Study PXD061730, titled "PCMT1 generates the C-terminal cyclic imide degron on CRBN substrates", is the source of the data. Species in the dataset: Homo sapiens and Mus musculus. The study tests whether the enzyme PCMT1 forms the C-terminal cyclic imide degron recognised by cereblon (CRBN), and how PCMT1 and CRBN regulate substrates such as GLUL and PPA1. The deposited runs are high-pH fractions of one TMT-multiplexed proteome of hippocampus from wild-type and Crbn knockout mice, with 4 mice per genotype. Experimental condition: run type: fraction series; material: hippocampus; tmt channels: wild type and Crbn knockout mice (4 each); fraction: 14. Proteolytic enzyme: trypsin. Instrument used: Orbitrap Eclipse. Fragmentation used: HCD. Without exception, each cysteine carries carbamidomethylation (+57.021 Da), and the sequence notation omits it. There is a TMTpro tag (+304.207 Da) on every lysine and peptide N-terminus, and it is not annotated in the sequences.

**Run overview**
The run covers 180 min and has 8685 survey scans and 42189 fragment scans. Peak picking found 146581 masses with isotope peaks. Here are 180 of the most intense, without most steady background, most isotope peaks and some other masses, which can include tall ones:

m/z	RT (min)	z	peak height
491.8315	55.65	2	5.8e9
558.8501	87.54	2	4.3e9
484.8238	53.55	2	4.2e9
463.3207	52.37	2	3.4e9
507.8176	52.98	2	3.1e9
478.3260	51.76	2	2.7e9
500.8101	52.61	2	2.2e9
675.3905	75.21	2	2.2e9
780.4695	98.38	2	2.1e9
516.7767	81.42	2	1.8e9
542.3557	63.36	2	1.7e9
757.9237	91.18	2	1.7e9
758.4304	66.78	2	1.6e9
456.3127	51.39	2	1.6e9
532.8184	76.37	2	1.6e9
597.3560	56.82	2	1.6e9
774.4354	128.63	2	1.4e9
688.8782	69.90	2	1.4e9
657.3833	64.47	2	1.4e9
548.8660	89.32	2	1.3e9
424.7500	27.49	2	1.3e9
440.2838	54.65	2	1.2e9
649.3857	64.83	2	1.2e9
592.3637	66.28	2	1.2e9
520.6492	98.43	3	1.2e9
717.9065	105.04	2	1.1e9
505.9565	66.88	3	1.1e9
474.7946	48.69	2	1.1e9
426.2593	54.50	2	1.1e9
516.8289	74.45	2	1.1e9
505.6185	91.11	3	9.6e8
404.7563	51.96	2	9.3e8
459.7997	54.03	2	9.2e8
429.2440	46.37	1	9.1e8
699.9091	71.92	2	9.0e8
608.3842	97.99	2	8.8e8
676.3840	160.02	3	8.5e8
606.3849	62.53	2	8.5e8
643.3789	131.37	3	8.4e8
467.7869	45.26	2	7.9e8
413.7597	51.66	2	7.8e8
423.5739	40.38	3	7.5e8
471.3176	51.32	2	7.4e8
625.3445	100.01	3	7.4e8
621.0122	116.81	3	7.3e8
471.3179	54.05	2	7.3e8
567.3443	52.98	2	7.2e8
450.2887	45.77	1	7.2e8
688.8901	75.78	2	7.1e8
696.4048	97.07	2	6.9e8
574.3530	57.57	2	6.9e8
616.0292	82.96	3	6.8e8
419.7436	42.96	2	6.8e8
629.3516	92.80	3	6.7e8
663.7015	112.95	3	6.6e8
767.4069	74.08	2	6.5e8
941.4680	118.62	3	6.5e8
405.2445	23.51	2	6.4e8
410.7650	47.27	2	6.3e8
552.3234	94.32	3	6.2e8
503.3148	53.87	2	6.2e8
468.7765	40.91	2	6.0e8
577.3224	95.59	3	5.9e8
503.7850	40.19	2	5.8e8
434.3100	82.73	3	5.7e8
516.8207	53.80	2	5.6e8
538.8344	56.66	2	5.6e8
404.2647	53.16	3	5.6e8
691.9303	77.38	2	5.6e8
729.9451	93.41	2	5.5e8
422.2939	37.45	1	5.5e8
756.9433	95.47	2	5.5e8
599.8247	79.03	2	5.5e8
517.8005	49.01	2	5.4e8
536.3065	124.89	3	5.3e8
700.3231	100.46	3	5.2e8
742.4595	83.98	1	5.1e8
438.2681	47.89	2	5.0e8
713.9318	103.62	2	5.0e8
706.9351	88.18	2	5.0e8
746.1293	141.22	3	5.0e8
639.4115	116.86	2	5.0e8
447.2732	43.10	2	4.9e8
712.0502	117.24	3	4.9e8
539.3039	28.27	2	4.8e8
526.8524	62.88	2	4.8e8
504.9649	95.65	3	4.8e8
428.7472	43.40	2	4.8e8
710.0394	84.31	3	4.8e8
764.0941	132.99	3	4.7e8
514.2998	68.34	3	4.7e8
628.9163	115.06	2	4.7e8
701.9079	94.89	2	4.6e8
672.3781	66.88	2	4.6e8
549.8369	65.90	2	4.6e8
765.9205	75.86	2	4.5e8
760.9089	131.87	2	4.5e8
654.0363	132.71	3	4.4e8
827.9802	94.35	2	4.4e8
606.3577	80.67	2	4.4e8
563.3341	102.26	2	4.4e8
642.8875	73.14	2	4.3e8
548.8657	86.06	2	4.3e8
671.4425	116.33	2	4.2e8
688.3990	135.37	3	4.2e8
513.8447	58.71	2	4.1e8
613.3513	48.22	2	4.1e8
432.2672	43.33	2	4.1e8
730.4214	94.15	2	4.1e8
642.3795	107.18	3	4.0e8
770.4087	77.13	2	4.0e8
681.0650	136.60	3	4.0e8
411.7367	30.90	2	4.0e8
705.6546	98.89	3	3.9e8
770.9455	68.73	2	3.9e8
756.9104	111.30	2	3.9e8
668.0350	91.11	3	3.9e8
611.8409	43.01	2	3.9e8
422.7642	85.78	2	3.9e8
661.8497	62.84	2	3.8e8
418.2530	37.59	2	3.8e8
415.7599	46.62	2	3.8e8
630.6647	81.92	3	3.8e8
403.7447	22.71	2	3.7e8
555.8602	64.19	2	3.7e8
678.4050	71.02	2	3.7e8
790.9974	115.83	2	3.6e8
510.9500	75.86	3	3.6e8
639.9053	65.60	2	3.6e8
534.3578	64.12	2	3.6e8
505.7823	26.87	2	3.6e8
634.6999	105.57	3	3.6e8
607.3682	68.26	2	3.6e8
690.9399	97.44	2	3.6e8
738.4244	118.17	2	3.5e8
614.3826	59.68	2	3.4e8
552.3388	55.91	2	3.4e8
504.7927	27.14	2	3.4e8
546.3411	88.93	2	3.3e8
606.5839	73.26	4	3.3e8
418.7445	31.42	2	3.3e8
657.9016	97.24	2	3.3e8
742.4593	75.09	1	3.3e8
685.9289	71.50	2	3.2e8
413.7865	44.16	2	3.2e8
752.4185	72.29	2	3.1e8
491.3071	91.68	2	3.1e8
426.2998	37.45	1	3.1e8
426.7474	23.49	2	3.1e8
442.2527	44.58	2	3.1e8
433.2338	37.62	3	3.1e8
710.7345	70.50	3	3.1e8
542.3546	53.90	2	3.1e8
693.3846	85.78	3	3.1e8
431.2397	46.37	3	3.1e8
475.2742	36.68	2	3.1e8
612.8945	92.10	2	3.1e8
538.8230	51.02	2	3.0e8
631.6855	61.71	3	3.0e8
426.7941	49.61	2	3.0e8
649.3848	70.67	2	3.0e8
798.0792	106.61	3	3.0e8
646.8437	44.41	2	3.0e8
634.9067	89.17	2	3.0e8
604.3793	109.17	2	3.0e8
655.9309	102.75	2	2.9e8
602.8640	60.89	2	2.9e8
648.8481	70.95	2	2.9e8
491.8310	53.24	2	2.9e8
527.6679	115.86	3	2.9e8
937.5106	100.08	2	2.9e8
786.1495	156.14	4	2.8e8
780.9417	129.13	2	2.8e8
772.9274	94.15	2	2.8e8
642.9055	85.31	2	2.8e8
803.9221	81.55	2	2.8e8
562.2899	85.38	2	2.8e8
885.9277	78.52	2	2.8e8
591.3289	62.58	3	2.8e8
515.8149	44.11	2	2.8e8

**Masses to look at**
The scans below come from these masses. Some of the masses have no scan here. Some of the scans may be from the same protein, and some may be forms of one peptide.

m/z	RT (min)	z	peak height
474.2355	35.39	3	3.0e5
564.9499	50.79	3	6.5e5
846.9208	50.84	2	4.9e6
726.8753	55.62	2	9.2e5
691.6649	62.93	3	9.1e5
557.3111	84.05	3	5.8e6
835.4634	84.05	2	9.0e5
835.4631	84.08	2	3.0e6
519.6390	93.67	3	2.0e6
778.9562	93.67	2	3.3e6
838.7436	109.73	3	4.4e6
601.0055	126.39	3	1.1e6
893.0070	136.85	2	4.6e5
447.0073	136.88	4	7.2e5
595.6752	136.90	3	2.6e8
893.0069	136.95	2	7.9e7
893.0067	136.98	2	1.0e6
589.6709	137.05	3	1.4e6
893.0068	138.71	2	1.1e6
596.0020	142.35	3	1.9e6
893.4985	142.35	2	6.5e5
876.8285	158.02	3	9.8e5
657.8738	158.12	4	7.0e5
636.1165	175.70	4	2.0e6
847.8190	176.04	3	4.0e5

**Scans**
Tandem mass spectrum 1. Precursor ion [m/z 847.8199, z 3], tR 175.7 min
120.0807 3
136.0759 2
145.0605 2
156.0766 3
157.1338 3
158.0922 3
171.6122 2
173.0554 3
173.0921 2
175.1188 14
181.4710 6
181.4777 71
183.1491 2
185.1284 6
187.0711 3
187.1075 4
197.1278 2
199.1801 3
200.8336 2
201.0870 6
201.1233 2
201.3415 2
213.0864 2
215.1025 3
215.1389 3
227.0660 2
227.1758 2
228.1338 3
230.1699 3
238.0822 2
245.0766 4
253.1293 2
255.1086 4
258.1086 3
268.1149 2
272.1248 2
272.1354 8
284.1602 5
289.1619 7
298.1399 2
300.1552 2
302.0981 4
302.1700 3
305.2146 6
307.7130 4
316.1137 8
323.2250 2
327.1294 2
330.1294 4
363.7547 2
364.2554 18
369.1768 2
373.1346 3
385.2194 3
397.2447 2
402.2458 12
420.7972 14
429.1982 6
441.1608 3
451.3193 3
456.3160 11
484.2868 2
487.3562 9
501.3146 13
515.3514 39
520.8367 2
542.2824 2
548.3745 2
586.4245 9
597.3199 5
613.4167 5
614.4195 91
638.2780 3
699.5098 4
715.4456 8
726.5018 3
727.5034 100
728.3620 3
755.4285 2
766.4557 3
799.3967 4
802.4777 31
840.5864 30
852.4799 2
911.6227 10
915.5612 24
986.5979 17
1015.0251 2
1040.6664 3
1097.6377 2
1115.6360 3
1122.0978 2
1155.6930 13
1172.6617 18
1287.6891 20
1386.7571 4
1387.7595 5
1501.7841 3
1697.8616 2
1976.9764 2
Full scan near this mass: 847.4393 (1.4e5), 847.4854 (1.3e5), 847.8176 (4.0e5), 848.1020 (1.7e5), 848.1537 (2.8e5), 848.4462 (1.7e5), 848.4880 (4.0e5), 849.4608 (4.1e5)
Hits: {"PLVIIAEDVDGEALSTLVLNR": 0.99}
Marked peaks:
- int. DG-CO, 145.0605
- int. IA-CO, 157.1338
- y1-NH3, 158.0922
- int. DG, 173.0554
- int. AE-CO, 173.0921
- y1, 175.1188
- int. IA, 185.1284
- int. GE, 187.0711
- int. DV-CO, 187.1075
- int. TL-H2O, 197.1278
- int. II-CO, 199.1801
- int. AE, 201.0870
- int. LS, 201.1233
- int. DV, 215.1025
- int. TL, 215.1389
- int. ED-H2O, 227.0660
- int. II, 227.1758
- int. LN, 228.1338
- int. ED, 245.0766
- int. GEA, 258.1086
- int. VDG, 272.1248
- y2-NH3, 272.1354
- int. LST-H2O, 284.1602
- y2, 289.1619
- int. DGE, 302.0981
- int. LST, 302.1700
- intact tag, 305.2146
- int. AED, 316.1137
- int. DVD, 330.1294
- int. DGEA, 373.1346
- y3-NH3, 385.2194
- y3, 402.2458
- int. IAED, 429.1982
- y4-NH3, 484.2868
- a2, 487.3562
- y4, 501.3146
- b2, 515.3514
- a3, 586.4245
- b3, 614.4195
- a4, 699.5098
- y6, 715.4456
- b4, 727.5034
- y7, 802.4777
- b5, 840.5864
- b6, 911.6227
- y8, 915.5612
- y9, 986.5979
- b7, 1040.6664
- y10-H2O, 1097.6377
- y10, 1115.6360
- b8, 1155.6930
- y11, 1172.6617
- y12, 1287.6891
- y13, 1386.7571
- y13 13C, 1387.7595
- y14, 1501.7841

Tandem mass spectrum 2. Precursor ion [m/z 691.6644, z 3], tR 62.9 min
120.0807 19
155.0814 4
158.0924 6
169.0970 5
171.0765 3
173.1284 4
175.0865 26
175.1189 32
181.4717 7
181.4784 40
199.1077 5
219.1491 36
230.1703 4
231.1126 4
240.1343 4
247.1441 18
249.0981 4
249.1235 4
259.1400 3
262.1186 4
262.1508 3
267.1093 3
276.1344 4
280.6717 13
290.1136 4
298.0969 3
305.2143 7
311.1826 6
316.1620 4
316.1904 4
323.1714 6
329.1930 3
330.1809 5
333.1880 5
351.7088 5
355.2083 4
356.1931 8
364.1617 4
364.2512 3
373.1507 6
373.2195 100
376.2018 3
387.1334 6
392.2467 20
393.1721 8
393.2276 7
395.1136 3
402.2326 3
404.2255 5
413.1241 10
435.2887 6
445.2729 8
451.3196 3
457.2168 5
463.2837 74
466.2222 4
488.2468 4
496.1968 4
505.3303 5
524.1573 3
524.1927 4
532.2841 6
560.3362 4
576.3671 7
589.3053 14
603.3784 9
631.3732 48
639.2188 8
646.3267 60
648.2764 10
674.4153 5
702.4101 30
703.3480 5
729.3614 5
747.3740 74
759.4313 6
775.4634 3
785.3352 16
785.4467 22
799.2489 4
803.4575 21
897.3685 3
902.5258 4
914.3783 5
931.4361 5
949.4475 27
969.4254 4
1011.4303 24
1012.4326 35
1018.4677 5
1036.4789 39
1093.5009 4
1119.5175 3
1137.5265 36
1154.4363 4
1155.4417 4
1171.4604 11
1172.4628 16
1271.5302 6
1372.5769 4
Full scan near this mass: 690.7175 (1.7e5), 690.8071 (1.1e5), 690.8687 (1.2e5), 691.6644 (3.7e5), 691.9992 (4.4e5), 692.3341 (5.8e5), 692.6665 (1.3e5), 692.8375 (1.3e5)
Hits: {"SAPAATVCPEHCDPTR": 0.99}
Marked peaks:
- y1-NH3, 158.0924
- y1, 175.1189
- int. APA, 240.1343
- y2-NH3, 259.1400
- intact tag, 305.2143
- y3-H2O, 355.2083
- y3-NH3, 356.1931
- int. PEH, 364.1617
- a1, 364.2512
- y3, 373.2195
- int. CPE, 387.1334
- b1, 392.2467
- y6(2+), 393.1721
- int. HCD, 413.1241
- a2, 435.2887
- b2-H2O, 445.2729
- b2, 463.2837
- y4, 488.2468
- int. CPEH, 524.1927
- b3, 560.3362
- a4, 603.3784
- b4, 631.3732
- int. PEHCD, 639.2188
- y5, 648.2764
- a5, 674.4153
- b5, 702.4101
- a6, 775.4634
- y6, 785.3352
- b6-H2O, 785.4467
- b6, 803.4575
- b7, 902.5258
- y7, 914.3783
- y8, 1011.4303
- y9-NH3, 1154.4363
- y9-NH3 13C, 1155.4417
- y9, 1171.4604

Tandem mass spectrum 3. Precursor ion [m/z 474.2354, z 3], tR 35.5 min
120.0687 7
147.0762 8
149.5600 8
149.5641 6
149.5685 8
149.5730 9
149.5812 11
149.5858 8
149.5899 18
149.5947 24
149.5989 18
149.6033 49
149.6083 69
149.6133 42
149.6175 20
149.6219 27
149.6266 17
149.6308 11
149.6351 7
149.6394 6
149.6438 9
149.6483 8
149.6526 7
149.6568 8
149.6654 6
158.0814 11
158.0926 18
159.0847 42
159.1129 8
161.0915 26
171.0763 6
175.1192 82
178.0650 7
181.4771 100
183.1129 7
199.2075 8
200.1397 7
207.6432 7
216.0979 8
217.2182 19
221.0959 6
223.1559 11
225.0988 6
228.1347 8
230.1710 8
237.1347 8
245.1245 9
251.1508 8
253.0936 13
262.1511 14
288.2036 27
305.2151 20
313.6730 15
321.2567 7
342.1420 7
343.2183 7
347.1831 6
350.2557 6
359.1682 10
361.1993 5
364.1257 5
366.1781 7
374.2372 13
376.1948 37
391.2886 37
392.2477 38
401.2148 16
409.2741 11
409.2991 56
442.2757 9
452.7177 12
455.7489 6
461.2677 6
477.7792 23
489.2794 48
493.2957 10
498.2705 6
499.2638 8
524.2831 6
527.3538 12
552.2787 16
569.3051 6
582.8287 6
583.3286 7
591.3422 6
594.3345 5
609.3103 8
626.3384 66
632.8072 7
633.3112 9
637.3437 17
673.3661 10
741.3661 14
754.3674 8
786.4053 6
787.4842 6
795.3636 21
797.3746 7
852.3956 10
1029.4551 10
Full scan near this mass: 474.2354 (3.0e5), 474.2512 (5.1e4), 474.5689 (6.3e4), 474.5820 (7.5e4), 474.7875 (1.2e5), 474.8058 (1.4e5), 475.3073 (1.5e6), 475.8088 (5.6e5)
Hits: {"SCQDHLNSR": 0.99}
Marked peaks:
- y1-NH3, 158.0926
- y1, 175.1192
- y2-NH3, 245.1245
- y2, 262.1511
- intact tag, 305.2151
- y5(2+), 313.6730
- y3-NH3, 359.1682
- int. DHL, 366.1781
- y3, 376.1948
- b1, 392.2477
- y4, 489.2794
- a2, 524.2831
- b2, 552.2787
- y5-NH3, 609.3103
- y5, 626.3384
- y6, 741.3661
- b4, 795.3636
- y7-NH3, 852.3956
- y8, 1029.4551

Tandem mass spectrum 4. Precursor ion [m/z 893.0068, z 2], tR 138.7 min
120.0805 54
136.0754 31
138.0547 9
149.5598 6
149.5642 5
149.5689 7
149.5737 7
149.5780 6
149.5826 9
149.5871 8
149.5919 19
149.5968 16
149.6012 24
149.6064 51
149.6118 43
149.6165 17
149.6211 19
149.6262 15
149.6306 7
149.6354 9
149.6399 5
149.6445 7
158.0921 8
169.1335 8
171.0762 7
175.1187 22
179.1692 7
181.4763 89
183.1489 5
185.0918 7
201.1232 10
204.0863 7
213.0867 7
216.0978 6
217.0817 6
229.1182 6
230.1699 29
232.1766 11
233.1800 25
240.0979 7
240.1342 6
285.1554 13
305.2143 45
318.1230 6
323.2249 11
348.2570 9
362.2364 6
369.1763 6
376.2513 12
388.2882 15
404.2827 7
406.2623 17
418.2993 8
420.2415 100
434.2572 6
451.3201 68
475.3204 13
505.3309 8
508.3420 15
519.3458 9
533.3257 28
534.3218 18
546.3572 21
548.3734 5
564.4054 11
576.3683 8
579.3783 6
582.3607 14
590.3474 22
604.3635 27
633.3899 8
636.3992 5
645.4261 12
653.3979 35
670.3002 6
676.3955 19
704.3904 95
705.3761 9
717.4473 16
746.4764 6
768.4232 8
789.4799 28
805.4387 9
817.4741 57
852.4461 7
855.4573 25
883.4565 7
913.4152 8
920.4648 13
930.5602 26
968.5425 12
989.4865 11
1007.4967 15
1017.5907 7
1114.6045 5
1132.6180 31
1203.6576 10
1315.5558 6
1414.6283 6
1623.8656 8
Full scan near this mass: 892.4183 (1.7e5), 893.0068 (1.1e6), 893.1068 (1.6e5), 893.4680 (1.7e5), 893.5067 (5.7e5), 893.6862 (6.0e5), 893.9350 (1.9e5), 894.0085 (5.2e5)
Hits: {"DIGNIISDAMK": 0.99}
Marked peaks:
- int. IGN, 285.1554
- intact tag, 305.2143
- b1, 420.2415
- y1, 451.3201
- a2, 505.3309
- b2, 533.3257
- y2, 582.3607
- b3, 590.3474
- y3, 653.3979
- a4, 676.3955
- b4, 704.3904
- y4, 768.4232
- a5, 789.4799
- b5, 817.4741
- y5, 855.4573
- b6, 930.5602
- y6, 968.5425
- b7, 1017.5907
- b8-H2O, 1114.6045
- b8, 1132.6180
- b9, 1203.6576

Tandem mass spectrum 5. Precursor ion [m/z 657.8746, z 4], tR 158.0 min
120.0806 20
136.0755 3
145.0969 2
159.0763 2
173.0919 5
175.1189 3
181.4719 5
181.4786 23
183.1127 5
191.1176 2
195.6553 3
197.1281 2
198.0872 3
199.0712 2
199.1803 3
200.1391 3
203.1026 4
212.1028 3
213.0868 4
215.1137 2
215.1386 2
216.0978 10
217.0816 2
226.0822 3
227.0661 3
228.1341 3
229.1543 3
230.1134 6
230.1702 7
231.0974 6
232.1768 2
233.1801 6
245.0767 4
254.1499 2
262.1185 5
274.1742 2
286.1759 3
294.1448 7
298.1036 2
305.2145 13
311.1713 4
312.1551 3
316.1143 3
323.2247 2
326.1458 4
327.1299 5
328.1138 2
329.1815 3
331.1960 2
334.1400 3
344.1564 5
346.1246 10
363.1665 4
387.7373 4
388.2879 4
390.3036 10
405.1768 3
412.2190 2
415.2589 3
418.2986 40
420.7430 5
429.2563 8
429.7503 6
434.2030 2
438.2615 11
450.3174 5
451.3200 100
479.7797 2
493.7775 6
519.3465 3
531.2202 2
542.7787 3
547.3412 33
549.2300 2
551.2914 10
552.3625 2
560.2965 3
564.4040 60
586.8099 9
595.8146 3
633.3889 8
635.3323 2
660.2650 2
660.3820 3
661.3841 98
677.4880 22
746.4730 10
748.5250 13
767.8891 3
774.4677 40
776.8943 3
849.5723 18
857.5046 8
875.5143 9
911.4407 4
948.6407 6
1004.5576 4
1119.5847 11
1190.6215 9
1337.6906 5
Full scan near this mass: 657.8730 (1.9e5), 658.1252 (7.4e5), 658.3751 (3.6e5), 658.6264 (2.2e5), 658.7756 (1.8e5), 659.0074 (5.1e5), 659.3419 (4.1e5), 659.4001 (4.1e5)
Hits: {"IENLTEDAFNTQVTALIK": 0.99}
Marked peaks:
- immonium F, 120.0806
- int. TA-CO, 145.0969
- int. TA, 173.0919
- int. LT-H2O, 197.1281
- int. NT-H2O, 198.0872
- int. NL-CO, 200.1391
- int. TE-CO, 203.1026
- int. TQ-H2O, 212.1028
- int. TE-H2O, 213.0868
- int. LT, 215.1386
- int. NT, 216.0978
- int. ED-CO, 217.0816
- int. ED-H2O, 227.0661
- int. NL, 228.1341
- int. TQ, 230.1134
- int. TE, 231.0974
- int. ED, 245.0767
- int. FN, 262.1185
- int. TAL, 286.1759
- int. EDA-H2O, 298.1036
- intact tag, 305.2145
- int. NLT-H2O, 311.1713
- int. EDA, 316.1143
- int. NTQ-H2O, 326.1458
- int. TED-H2O, 328.1138
- int. NLT, 329.1815
- int. DAF, 334.1400
- int. NTQ, 344.1564
- int. TED, 346.1246
- int. FNT, 363.1665
- a1, 390.3036
- b1, 418.2986
- int. AFNT, 434.2030
- y1, 451.3200
- a2, 519.3465
- b2, 547.3412
- y2, 564.4040
- a3, 633.3889
- b3, 661.3841
- y3, 677.4880
- a4, 746.4730
- y4, 748.5250
- b4, 774.4677
- y5, 849.5723
- b5-H2O, 857.5046
- b5, 875.5143
- y6, 948.6407
- b6, 1004.5576
- b7, 1119.5847
- b8, 1190.6215
- b9, 1337.6906

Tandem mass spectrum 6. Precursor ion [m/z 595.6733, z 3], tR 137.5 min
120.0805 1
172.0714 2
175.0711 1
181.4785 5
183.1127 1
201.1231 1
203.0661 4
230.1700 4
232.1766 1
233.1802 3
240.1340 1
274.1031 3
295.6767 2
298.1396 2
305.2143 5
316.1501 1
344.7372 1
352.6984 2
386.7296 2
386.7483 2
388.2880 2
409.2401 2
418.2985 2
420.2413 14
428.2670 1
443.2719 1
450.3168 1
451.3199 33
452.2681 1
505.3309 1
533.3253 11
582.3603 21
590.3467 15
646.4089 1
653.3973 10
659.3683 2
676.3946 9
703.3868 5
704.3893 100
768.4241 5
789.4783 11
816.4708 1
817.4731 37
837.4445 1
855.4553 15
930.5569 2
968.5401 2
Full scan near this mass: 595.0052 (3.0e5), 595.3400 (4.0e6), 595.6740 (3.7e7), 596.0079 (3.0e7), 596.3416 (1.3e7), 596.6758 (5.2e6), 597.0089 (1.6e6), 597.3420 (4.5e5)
Same neutral mass as scan 4, at another charge. Shared peaks include that scan's b5, b6, y1, y2, y3, y4, y5 and y6.
Hits: {"DIGNIISDAMK": 0.99}
Marked peaks:
- int. GN, 172.0714
- int. SD-CO, 175.0711
- int. IS-H2O, 183.1127
- int. IS, 201.1231
- int. SD, 203.0661
- int. SDA, 274.1031
- int. ISD-H2O, 298.1396
- intact tag, 305.2143
- int. ISD, 316.1501
- b1, 420.2413
- y1, 451.3199
- a2, 505.3309
- b2, 533.3253
- y2, 582.3603
- b3, 590.3467
- y3, 653.3973
- a4, 676.3946
- b4, 704.3893
- y4, 768.4241
- a5, 789.4783
- b5, 817.4731
- y5-H2O, 837.4445
- y5, 855.4553
- b6, 930.5569
- y6, 968.5401

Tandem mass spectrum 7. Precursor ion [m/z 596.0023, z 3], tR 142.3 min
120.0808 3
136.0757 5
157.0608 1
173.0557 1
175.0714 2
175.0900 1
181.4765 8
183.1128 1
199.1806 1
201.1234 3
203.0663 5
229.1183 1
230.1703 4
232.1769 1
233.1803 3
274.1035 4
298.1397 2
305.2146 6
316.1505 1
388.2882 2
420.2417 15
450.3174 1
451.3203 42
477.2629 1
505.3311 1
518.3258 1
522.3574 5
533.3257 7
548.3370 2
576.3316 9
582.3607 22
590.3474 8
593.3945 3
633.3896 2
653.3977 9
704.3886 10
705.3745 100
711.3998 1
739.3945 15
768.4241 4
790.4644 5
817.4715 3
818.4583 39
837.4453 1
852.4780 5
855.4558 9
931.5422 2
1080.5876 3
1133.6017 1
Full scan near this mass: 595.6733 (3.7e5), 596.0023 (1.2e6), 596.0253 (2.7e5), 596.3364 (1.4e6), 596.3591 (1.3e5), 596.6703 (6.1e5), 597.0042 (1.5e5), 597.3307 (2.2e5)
Against scan 4, this peptide measures about 0.99 Da heavier. The peaks in common include that scan's b1, b2, b3, y1, y2, y3, y4 and y5. Shifted by that mass: that scan's b4 to 705.3745, b5 to 818.4583, b6 to 931.5422, b8 to 1133.6017.
Hits: {"DIGN[+0.9840]IISDAMK": 0.99}
Marked peaks:
- int. GN[+0.9840], 173.0557
- int. SD-CO, 175.0714
- int. IS-H2O, 183.1128
- int. IS, 201.1234
- int. SD, 203.0663
- int. N[+0.9840]I, 229.1183
- int. SDA, 274.1035
- int. ISD-H2O, 298.1397
- intact tag, 305.2146
- int. ISD, 316.1505
- b1, 420.2417
- y1, 451.3203
- a2, 505.3311
- b2, 533.3257
- y2, 582.3607
- b3, 590.3474
- y3, 653.3977
- b4, 705.3745
- y4, 768.4241
- a5, 790.4644
- b5, 818.4583
- y5-H2O, 837.4453
- y5, 855.4558
- b6, 931.5422
- b8, 1133.6017

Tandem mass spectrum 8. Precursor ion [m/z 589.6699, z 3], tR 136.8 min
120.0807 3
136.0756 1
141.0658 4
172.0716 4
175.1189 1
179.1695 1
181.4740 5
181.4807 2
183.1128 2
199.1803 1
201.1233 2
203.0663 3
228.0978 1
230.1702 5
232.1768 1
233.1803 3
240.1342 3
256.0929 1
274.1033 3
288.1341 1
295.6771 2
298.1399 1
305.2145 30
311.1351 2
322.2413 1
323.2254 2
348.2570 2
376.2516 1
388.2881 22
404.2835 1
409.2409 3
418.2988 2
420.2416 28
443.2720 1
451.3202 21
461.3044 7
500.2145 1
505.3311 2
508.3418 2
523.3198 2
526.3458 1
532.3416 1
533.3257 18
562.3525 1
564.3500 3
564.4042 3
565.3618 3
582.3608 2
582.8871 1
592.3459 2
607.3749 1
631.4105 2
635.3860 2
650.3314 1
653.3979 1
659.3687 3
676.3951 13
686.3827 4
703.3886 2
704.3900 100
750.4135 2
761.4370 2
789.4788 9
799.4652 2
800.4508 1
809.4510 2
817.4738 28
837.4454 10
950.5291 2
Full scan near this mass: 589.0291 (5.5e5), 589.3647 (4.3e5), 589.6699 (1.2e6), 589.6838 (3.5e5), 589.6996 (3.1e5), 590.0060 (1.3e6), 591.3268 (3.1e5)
Compared with scan 6, the neutral mass is about 18.01 Da lighter. Recurring here: scan 6's b1, b2, b4, b5, y1, y2 and y3. Shifted by that mass: scan 6's y4 to 750.4135, y5 to 837.4454, y6 to 950.5291.
Hits: {"DIGNIISD[-18.0106]AMK": 0.70, "DIGNIIS[-18.0106]DAMK": 0.20}
Marked peaks (best match):
- int. GN, 172.0716
- int. IS-H2O, 183.1128
- int. IS, 201.1233
- int. SD[-18.0106]A, 256.0929
- int. ISD[-18.0106], 298.1399
- intact tag, 305.2145
- b1, 420.2416
- y1, 451.3202
- a2, 505.3311
- b2, 533.3257
- a3, 562.3525
- y2-H2O, 564.3500
- y2, 582.3608
- y3-H2O, 635.3860
- y3, 653.3979
- a4, 676.3951
- b4-H2O, 686.3827
- b4, 704.3900
- y4, 750.4135
- a5, 789.4788
- b5-H2O, 799.4652
- b5-NH3, 800.4508
- b5, 817.4738
- y5, 837.4454
- y6, 950.5291

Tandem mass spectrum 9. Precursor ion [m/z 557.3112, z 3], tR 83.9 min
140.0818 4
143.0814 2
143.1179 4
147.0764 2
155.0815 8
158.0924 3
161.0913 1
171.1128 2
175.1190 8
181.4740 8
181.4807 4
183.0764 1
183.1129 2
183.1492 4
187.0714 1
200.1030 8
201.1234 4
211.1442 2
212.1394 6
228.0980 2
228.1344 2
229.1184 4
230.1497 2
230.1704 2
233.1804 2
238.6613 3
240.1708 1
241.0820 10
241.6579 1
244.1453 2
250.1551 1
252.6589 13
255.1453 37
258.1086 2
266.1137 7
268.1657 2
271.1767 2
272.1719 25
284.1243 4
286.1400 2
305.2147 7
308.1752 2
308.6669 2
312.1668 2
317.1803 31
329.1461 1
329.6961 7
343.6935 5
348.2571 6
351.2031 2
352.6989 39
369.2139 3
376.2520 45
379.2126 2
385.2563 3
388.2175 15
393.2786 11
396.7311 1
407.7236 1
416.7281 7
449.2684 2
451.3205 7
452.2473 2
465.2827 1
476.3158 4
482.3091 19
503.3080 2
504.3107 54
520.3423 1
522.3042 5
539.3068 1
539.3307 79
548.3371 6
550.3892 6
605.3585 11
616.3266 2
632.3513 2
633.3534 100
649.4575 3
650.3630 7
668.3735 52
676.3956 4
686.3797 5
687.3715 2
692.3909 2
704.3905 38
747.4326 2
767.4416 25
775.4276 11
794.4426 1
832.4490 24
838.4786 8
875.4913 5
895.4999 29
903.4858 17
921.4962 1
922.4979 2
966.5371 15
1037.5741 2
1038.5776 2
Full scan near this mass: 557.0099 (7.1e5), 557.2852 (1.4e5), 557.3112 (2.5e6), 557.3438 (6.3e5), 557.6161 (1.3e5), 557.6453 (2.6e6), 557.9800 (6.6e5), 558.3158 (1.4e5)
Hits: {"AQEAAGAVEGPLPR": 0.99}
Marked peaks:
- int. AA, 143.0814
- int. AV-CO, 143.1179
- int. GP, 155.0815
- y1-NH3, 158.0924
- int. AV, 171.1128
- y1, 175.1190
- int. PL-CO, 183.1492
- int. EG, 187.0714
- int. AAG, 200.1030
- int. VE-CO, 201.1234
- int. PL, 211.1442
- int. GAV, 228.1344
- int. VE, 229.1184
- y4(2+), 241.6579
- y2-NH3, 255.1453
- int. QE, 258.1086
- int. EGP-H2O, 266.1137
- int. GPL, 268.1657
- y2, 272.1719
- int. EGP, 284.1243
- int. VEG, 286.1400
- intact tag, 305.2147
- int. QEA, 329.1461
- a1, 348.2571
- b1, 376.2520
- y3, 385.2563
- y4-NH3, 465.2827
- a2, 476.3158
- y4, 482.3091
- b2, 504.3107
- y5-NH3, 522.3042
- y5, 539.3307
- a3, 605.3585
- b3-NH3, 616.3266
- b3, 633.3534
- y6-H2O, 650.3630
- y6, 668.3735
- a4, 676.3956
- b4-H2O, 686.3797
- b4, 704.3905
- a5, 747.4326
- y7, 767.4416
- b5, 775.4276
- b6, 832.4490
- y8, 838.4786
- a7, 875.4913
- y9, 895.4999
- b7, 903.4858
- y10, 966.5371
- y11, 1037.5741
- y11 13C, 1038.5776

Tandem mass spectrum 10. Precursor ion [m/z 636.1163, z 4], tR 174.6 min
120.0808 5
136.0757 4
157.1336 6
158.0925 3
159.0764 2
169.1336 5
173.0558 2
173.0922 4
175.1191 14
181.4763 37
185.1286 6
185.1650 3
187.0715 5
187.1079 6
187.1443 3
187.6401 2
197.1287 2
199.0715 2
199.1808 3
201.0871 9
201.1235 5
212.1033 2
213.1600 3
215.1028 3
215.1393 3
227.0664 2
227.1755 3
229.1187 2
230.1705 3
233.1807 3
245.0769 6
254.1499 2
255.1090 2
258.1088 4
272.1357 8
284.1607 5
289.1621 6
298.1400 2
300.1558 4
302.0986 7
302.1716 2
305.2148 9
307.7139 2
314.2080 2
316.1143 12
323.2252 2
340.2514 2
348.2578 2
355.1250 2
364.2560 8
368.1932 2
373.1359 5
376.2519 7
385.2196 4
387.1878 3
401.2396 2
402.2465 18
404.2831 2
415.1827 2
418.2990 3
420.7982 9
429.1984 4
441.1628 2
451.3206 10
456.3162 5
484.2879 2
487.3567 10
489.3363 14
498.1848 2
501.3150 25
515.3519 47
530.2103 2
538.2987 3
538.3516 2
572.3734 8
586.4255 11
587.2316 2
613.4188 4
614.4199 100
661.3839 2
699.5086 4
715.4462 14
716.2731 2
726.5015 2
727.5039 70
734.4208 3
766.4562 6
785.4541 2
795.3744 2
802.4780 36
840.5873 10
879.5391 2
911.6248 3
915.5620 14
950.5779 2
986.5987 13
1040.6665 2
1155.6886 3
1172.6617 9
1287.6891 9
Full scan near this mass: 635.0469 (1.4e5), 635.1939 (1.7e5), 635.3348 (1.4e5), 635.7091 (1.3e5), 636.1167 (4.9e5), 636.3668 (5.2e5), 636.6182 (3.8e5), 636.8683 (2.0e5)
Same neutral mass as scan 1, in a different charge state. Recurring here: scan 1's y3, y4, y6, y7, y8, y9, y11 and y12.
Hits: {"PLVIIAEDVDGEALSTLVLNR": 0.99}
Marked peaks:
- int. IA-CO, 157.1336
- y1-NH3, 158.0925
- int. GE-CO, 159.0764
- int. DG, 173.0558
- int. AE-CO, 173.0922
- y1, 175.1191
- int. IA, 185.1286
- int. LV-CO, 185.1650
- int. GE, 187.0715
- int. DV-CO, 187.1079
- int. TL-CO, 187.1443
- int. TL-H2O, 197.1287
- int. II-CO, 199.1808
- int. AE, 201.0871
- int. LS, 201.1235
- int. LV, 213.1600
- int. DV, 215.1028
- int. TL, 215.1393
- int. ED-H2O, 227.0664
- int. II, 227.1755
- int. ED, 245.0769
- int. GEA, 258.1088
- y2-NH3, 272.1357
- int. LST-H2O, 284.1607
- y2, 289.1621
- int. DGE, 302.0986
- int. LST, 302.1716
- intact tag, 305.2148
- int. TLV, 314.2080
- int. AED, 316.1143
- int. DGEA, 373.1359
- y3-NH3, 385.2196
- int. STLV, 401.2396
- y3, 402.2465
- int. AEDV, 415.1827
- int. IAED, 429.1984
- y4-NH3, 484.2879
- a2, 487.3567
- y4, 501.3150
- b2, 515.3519
- a3, 586.4255
- b3, 614.4199
- a4, 699.5086
- y6, 715.4462
- b4, 727.5039
- y7-NH3, 785.4541
- y7, 802.4780
- b5, 840.5873
- b6, 911.6248
- y8, 915.5620
- y9, 986.5987
- b7, 1040.6665
- b8, 1155.6886
- y11, 1172.6617
- y12, 1287.6891

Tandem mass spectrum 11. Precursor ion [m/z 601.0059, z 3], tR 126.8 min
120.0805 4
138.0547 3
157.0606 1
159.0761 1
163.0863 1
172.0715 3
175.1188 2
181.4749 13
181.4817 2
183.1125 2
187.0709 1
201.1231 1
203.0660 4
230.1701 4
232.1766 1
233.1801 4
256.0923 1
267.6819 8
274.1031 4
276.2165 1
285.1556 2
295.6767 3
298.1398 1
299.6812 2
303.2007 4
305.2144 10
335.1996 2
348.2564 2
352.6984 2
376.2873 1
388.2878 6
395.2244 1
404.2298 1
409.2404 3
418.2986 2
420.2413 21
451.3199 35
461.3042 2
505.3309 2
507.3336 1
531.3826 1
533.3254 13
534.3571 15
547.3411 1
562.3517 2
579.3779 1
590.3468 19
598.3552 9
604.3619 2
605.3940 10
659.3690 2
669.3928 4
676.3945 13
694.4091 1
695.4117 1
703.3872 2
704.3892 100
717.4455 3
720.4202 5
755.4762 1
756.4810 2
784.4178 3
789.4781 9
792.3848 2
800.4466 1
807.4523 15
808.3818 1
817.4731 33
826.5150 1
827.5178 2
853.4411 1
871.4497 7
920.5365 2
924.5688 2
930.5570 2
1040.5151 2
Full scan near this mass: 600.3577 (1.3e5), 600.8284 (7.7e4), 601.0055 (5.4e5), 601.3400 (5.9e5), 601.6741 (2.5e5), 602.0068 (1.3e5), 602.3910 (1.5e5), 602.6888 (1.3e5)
Compared with scan 4, the neutral mass is about 16.00 Da heavier. Shared peaks include that scan's b1, b2, b3, b4, b5, b6 and y1. Shifted by that mass: that scan's y2 to 598.3552, y3 to 669.3928, y4 to 784.4178, y5 to 871.4497.
Hits: {"DIGNIISDAM[+15.9949]K": 0.99}
Marked peaks:
- int. DA-CO, 159.0761
- int. GN, 172.0715
- int. IS-H2O, 183.1125
- int. DA, 187.0709
- int. IS, 201.1231
- int. SD, 203.0660
- int. SDA-H2O, 256.0923
- y2-CH4SO(2+), 267.6819
- int. SDA, 274.1031
- int. IGN, 285.1556
- y2(2+), 299.6812
- y3-CH4SO(2+), 303.2007
- intact tag, 305.2144
- y3(2+), 335.1996
- b1, 420.2413
- y1, 451.3199
- a2, 505.3309
- b2, 533.3254
- y2-CH4SO, 534.3571
- a3, 562.3517
- b3, 590.3468
- y2, 598.3552
- y3-CH4SO, 605.3940
- y3, 669.3928
- a4, 676.3945
- b4, 704.3892
- y4-CH4SO, 720.4202
- y4, 784.4178
- a5, 789.4781
- b5-NH3, 800.4466
- y5-CH4SO, 807.4523
- b5, 817.4731
- y5-H2O, 853.4411
- y5, 871.4497
- y6-CH4SO, 920.5365
- b6, 930.5570

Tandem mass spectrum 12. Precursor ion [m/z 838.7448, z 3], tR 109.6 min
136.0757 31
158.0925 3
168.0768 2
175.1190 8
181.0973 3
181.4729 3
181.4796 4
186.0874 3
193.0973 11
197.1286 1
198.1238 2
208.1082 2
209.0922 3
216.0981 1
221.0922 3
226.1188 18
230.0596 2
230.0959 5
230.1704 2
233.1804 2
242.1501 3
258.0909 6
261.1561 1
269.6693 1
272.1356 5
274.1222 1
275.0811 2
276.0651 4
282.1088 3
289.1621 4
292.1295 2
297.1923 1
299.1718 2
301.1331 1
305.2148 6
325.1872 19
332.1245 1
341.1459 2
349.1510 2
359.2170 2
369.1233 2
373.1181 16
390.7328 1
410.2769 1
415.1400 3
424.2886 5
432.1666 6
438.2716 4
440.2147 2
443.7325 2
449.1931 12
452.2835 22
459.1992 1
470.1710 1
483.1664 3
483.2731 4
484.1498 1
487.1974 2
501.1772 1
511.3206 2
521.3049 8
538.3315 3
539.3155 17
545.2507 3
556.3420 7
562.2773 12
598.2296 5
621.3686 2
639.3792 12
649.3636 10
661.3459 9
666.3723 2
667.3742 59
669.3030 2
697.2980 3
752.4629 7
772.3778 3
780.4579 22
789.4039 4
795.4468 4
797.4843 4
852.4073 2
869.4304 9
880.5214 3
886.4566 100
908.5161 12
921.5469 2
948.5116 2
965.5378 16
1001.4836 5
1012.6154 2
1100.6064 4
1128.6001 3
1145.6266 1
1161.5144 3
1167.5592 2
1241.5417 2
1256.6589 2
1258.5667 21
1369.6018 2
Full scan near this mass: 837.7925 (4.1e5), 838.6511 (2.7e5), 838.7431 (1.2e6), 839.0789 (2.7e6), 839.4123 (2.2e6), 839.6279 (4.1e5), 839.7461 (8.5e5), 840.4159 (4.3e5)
Hits: {"FSQLQGYQPCDPQVICNR": 0.99}
Marked peaks:
- immonium Y, 136.0757
- y1-NH3, 158.0925
- y1, 175.1190
- int. QG, 186.0874
- int. GY-CO, 193.0973
- int. QP-CO, 198.1238
- int. SQ, 216.0981
- int. GY, 221.0922
- int. QP, 226.1188
- int. PC-CO, 230.0959
- int. QL, 242.1501
- int. PC, 258.0909
- y2-NH3, 272.1356
- int. IC, 274.1222
- int. CN, 275.0811
- int. CD, 276.0651
- y2, 289.1621
- int. YQ, 292.1295
- int. LQG, 299.1718
- intact tag, 305.2148
- int. PQV, 325.1872
- int. DPQ, 341.1459
- int. QGY, 349.1510
- int. PCD, 373.1181
- a1, 424.2886
- y3-NH3, 432.1666
- int. PQVI, 438.2716
- int. DPQV, 440.2147
- y7(2+), 443.7325
- y3, 449.1931
- b1, 452.2835
- int. PCDP, 470.1710
- int. QPCD, 501.1772
- a2, 511.3206
- b2-H2O, 521.3049
- b2, 539.3155
- y4-NH3, 545.2507
- y4, 562.2773
- int. PCDPQ, 598.2296
- a3, 639.3792
- b3-H2O, 649.3636
- y5, 661.3459
- b3, 667.3742
- int. PCDPQV, 697.2980
- a4, 752.4629
- y6-NH3, 772.3778
- b4, 780.4579
- y6, 789.4039
- y7-NH3, 869.4304
- a5, 880.5214
- y7, 886.4566
- b5, 908.5161
- b6-NH3, 948.5116
- b6, 965.5378
- y8, 1001.4836
- a7, 1100.6064
- b7, 1128.6001
- y9, 1161.5144
- y10-NH3, 1241.5417
- b8, 1256.6589
- y10, 1258.5667
- y11-NH3, 1369.6018

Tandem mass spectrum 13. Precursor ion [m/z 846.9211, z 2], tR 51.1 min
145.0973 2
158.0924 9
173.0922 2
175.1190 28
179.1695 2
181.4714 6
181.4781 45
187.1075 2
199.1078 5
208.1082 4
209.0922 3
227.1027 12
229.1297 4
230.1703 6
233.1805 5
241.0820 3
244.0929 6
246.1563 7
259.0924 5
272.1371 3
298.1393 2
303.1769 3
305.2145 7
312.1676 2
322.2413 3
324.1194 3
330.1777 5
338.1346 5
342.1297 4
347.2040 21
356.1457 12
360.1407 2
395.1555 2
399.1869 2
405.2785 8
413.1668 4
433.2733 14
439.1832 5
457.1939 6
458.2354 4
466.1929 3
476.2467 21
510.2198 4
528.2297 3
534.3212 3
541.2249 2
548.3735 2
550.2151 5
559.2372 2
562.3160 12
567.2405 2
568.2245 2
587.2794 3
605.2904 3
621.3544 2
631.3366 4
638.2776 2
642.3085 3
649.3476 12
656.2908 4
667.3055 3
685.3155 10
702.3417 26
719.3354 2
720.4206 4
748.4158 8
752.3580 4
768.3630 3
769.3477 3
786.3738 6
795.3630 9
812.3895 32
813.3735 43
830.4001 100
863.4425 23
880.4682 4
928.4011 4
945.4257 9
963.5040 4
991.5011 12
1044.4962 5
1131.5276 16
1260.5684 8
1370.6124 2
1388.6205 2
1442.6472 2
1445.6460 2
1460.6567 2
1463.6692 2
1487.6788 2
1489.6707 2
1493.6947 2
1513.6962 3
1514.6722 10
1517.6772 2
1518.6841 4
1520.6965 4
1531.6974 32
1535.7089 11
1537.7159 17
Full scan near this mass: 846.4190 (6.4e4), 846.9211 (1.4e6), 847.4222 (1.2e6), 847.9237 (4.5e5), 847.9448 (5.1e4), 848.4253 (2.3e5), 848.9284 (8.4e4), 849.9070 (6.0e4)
Hits: {"QESVDQPEETAR": 0.99}
Marked peaks:
- int. TA-CO, 145.0973
- y1-NH3, 158.0924
- int. TA, 173.0922
- y1, 175.1190
- int. SV, 187.1075
- int. PE-CO, 199.1078
- int. PE-H2O, 209.0922
- int. PE, 227.1027
- y2-NH3, 229.1297
- int. EE-H2O, 241.0820
- int. DQ, 244.0929
- y2, 246.1563
- int. EE, 259.0924
- intact tag, 305.2145
- y3-NH3, 330.1777
- int. PEE-H2O, 338.1346
- int. EET-H2O, 342.1297
- y3, 347.2040
- int. PEE, 356.1457
- int. EET, 360.1407
- a1, 405.2785
- b1, 433.2733
- int. PEET, 457.1939
- y4-H2O, 458.2354
- y4, 476.2467
- int. PEETA, 528.2297
- a2, 534.3212
- b2, 562.3160
- y5-H2O, 587.2794
- y5, 605.2904
- a3, 621.3544
- b3-H2O, 631.3366
- b3, 649.3476
- y6-NH3, 685.3155
- y6, 702.3417
- a4, 720.4206
- b4, 748.4158
- y7-H2O, 812.3895
- y7-NH3, 813.3735
- y7, 830.4001
- b5, 863.4425
- y8-NH3, 928.4011
- y8, 945.4257
- a6, 963.5040
- b6, 991.5011
- y9, 1044.4962
- y10, 1131.5276
- y11, 1260.5684

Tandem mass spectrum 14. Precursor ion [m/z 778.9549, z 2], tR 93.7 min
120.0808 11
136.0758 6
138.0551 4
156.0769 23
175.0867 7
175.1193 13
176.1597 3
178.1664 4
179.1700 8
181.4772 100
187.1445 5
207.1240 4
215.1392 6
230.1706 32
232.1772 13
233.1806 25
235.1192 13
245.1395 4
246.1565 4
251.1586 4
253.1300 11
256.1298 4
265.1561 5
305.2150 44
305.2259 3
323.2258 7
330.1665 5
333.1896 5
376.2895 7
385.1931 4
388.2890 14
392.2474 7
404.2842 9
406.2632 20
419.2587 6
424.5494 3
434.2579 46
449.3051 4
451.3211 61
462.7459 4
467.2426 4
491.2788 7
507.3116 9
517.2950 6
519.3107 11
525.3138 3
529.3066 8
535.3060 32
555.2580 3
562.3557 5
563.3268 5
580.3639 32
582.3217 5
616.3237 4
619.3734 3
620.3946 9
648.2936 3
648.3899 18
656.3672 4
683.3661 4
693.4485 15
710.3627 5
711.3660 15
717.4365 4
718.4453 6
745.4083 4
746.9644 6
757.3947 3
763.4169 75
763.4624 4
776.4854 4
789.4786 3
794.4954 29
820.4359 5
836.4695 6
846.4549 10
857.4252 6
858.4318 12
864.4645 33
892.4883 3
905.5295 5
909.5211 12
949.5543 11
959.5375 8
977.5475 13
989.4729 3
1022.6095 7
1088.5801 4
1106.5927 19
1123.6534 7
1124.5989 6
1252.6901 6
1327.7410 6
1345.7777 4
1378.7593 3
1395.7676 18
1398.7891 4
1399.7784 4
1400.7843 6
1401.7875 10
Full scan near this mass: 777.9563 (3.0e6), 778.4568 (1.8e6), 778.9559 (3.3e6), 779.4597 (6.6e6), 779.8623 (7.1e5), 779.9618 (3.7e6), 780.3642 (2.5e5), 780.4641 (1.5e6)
Hits: {"ETLDTLEK": 0.99}
Marked peaks:
- int. TL-CO, 187.1445
- int. TL, 215.1392
- intact tag, 305.2150
- int. TLD, 330.1665
- a1, 406.2632
- b1, 434.2579
- y1, 451.3211
- a2, 507.3116
- b2-H2O, 517.2950
- b2, 535.3060
- y2-H2O, 562.3557
- y2, 580.3639
- a3, 620.3946
- b3, 648.3899
- y3, 693.4485
- b4-H2O, 745.4083
- b4, 763.4169
- y4-H2O, 776.4854
- y4, 794.4954
- a5, 836.4695
- b5-H2O, 846.4549
- b5, 864.4645
- y5-NH3, 892.4883
- y5, 909.5211
- a6, 949.5543
- b6-H2O, 959.5375
- b6, 977.5475
- y6, 1022.6095
- b7-H2O, 1088.5801
- b7, 1106.5927
- y7, 1123.6534

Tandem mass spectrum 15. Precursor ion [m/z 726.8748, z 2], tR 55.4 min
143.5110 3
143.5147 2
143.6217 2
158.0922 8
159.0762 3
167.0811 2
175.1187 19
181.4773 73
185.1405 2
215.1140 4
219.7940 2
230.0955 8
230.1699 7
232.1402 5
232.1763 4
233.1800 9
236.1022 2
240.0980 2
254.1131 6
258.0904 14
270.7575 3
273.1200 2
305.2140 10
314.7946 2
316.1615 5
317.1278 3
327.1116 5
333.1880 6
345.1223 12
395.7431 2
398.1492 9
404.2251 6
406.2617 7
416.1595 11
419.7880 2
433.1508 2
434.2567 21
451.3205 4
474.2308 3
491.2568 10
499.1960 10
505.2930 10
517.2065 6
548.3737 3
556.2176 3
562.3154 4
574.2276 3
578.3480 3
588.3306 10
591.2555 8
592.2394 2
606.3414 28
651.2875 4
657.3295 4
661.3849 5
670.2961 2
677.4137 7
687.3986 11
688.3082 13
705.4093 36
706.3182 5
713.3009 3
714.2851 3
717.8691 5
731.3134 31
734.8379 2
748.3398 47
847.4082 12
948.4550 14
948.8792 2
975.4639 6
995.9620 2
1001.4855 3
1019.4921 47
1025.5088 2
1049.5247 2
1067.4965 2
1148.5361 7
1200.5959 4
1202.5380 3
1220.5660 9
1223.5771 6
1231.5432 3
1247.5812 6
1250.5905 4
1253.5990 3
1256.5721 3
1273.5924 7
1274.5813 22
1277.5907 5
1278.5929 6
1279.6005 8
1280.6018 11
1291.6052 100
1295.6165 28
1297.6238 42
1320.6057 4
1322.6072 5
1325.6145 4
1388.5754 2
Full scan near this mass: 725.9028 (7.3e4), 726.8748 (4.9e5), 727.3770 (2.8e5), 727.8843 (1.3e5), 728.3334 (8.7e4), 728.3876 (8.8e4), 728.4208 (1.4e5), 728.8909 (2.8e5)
Hits: {"EATVPCSATGR": 0.99}
Marked peaks:
- y1-NH3, 158.0922
- y1, 175.1187
- y2-NH3, 215.1140
- y2, 232.1402
- intact tag, 305.2140
- y3-NH3, 316.1615
- int. PCS-H2O, 327.1116
- y3, 333.1880
- int. PCS, 345.1223
- y4, 404.2251
- a1, 406.2617
- int. PCSA, 416.1595
- b1, 434.2567
- y5-NH3, 474.2308
- y5, 491.2568
- b2, 505.2930
- int. PCSAT, 517.2065
- int. PCSATG, 574.2276
- a3, 578.3480
- b3-H2O, 588.3306
- b3, 606.3414
- y6, 651.2875
- a4, 677.4137
- b4-H2O, 687.3986
- b4, 705.4093
- prec-H2O(2+), 717.8691
- y7-NH3, 731.3134
- y7, 748.3398
- y8, 847.4082
- y9, 948.4550
- y10-H2O, 1001.4855
- y10, 1019.4921
- b7, 1049.5247

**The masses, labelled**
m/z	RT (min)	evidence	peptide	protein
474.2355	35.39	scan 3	SCQDHLNSR	Sptbn4
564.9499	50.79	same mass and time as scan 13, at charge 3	QESVDQPEETAR	Sptbn4
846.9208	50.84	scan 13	QESVDQPEETAR	Sptbn4
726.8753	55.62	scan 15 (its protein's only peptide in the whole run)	EATVPCSATGR	Ptk7 (rests on one peptide)
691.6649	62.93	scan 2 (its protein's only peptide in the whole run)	SAPAATVCPEHCDPTR	Htra1 (rests on one peptide)
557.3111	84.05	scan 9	AQEAAGAVEGPLPR	Sptbn4
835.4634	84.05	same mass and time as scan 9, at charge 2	AQEAAGAVEGPLPR	Sptbn4
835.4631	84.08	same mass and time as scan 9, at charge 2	AQEAAGAVEGPLPR	Sptbn4
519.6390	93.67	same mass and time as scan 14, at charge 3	ETLDTLEK	Nrdc
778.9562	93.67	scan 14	ETLDTLEK	Nrdc
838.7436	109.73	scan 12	FSQLQGYQPCDPQVICNR	Sptbn4
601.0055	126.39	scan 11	DIGNIISDAM[+15.9949]K	Hspd1
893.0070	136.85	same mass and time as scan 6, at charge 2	DIGNIISDAMK	Hspd1
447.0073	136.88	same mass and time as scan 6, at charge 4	DIGNIISDAMK	Hspd1
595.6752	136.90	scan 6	DIGNIISDAMK	Hspd1
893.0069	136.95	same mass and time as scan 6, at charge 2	DIGNIISDAMK	Hspd1
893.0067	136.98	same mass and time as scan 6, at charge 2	DIGNIISDAMK	Hspd1
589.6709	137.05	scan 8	DIGNIISD[-18.0106]AMK (site uncertain)	Hspd1
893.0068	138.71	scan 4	DIGNIISDAMK	Hspd1
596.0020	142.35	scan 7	DIGN[+0.9840]IISDAMK	Hspd1
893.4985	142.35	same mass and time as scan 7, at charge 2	DIGN[+0.9840]IISDAMK	Hspd1
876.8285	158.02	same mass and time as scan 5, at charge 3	IENLTEDAFNTQVTALIK	Nrdc
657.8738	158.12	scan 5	IENLTEDAFNTQVTALIK	Nrdc
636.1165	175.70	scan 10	PLVIIAEDVDGEALSTLVLNR	Hspd1
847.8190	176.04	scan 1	PLVIIAEDVDGEALSTLVLNR	Hspd1

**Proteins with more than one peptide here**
- Scans 1, 4, 6, 7, 8, 10 and 11: 2 peptides of 60 kDa heat shock protein, mitochondrial (Hspd1, P63038). These scans cover residues 181-191 and 270-290 of its 573 residues.
- Scans 3, 9, 12 and 13: 4 peptides of Spectrin beta chain (Sptbn4, Q8VIE5). These scans cover residues 602-619, 956-964, 1103-1116 and 2248-2259 of its 2561 residues.
- Scans 5 and 14: 2 peptides of Nardilysin (Nrdc, Q8BHG1). These scans cover residues 398-405 and 1017-1034 of its 1161 residues.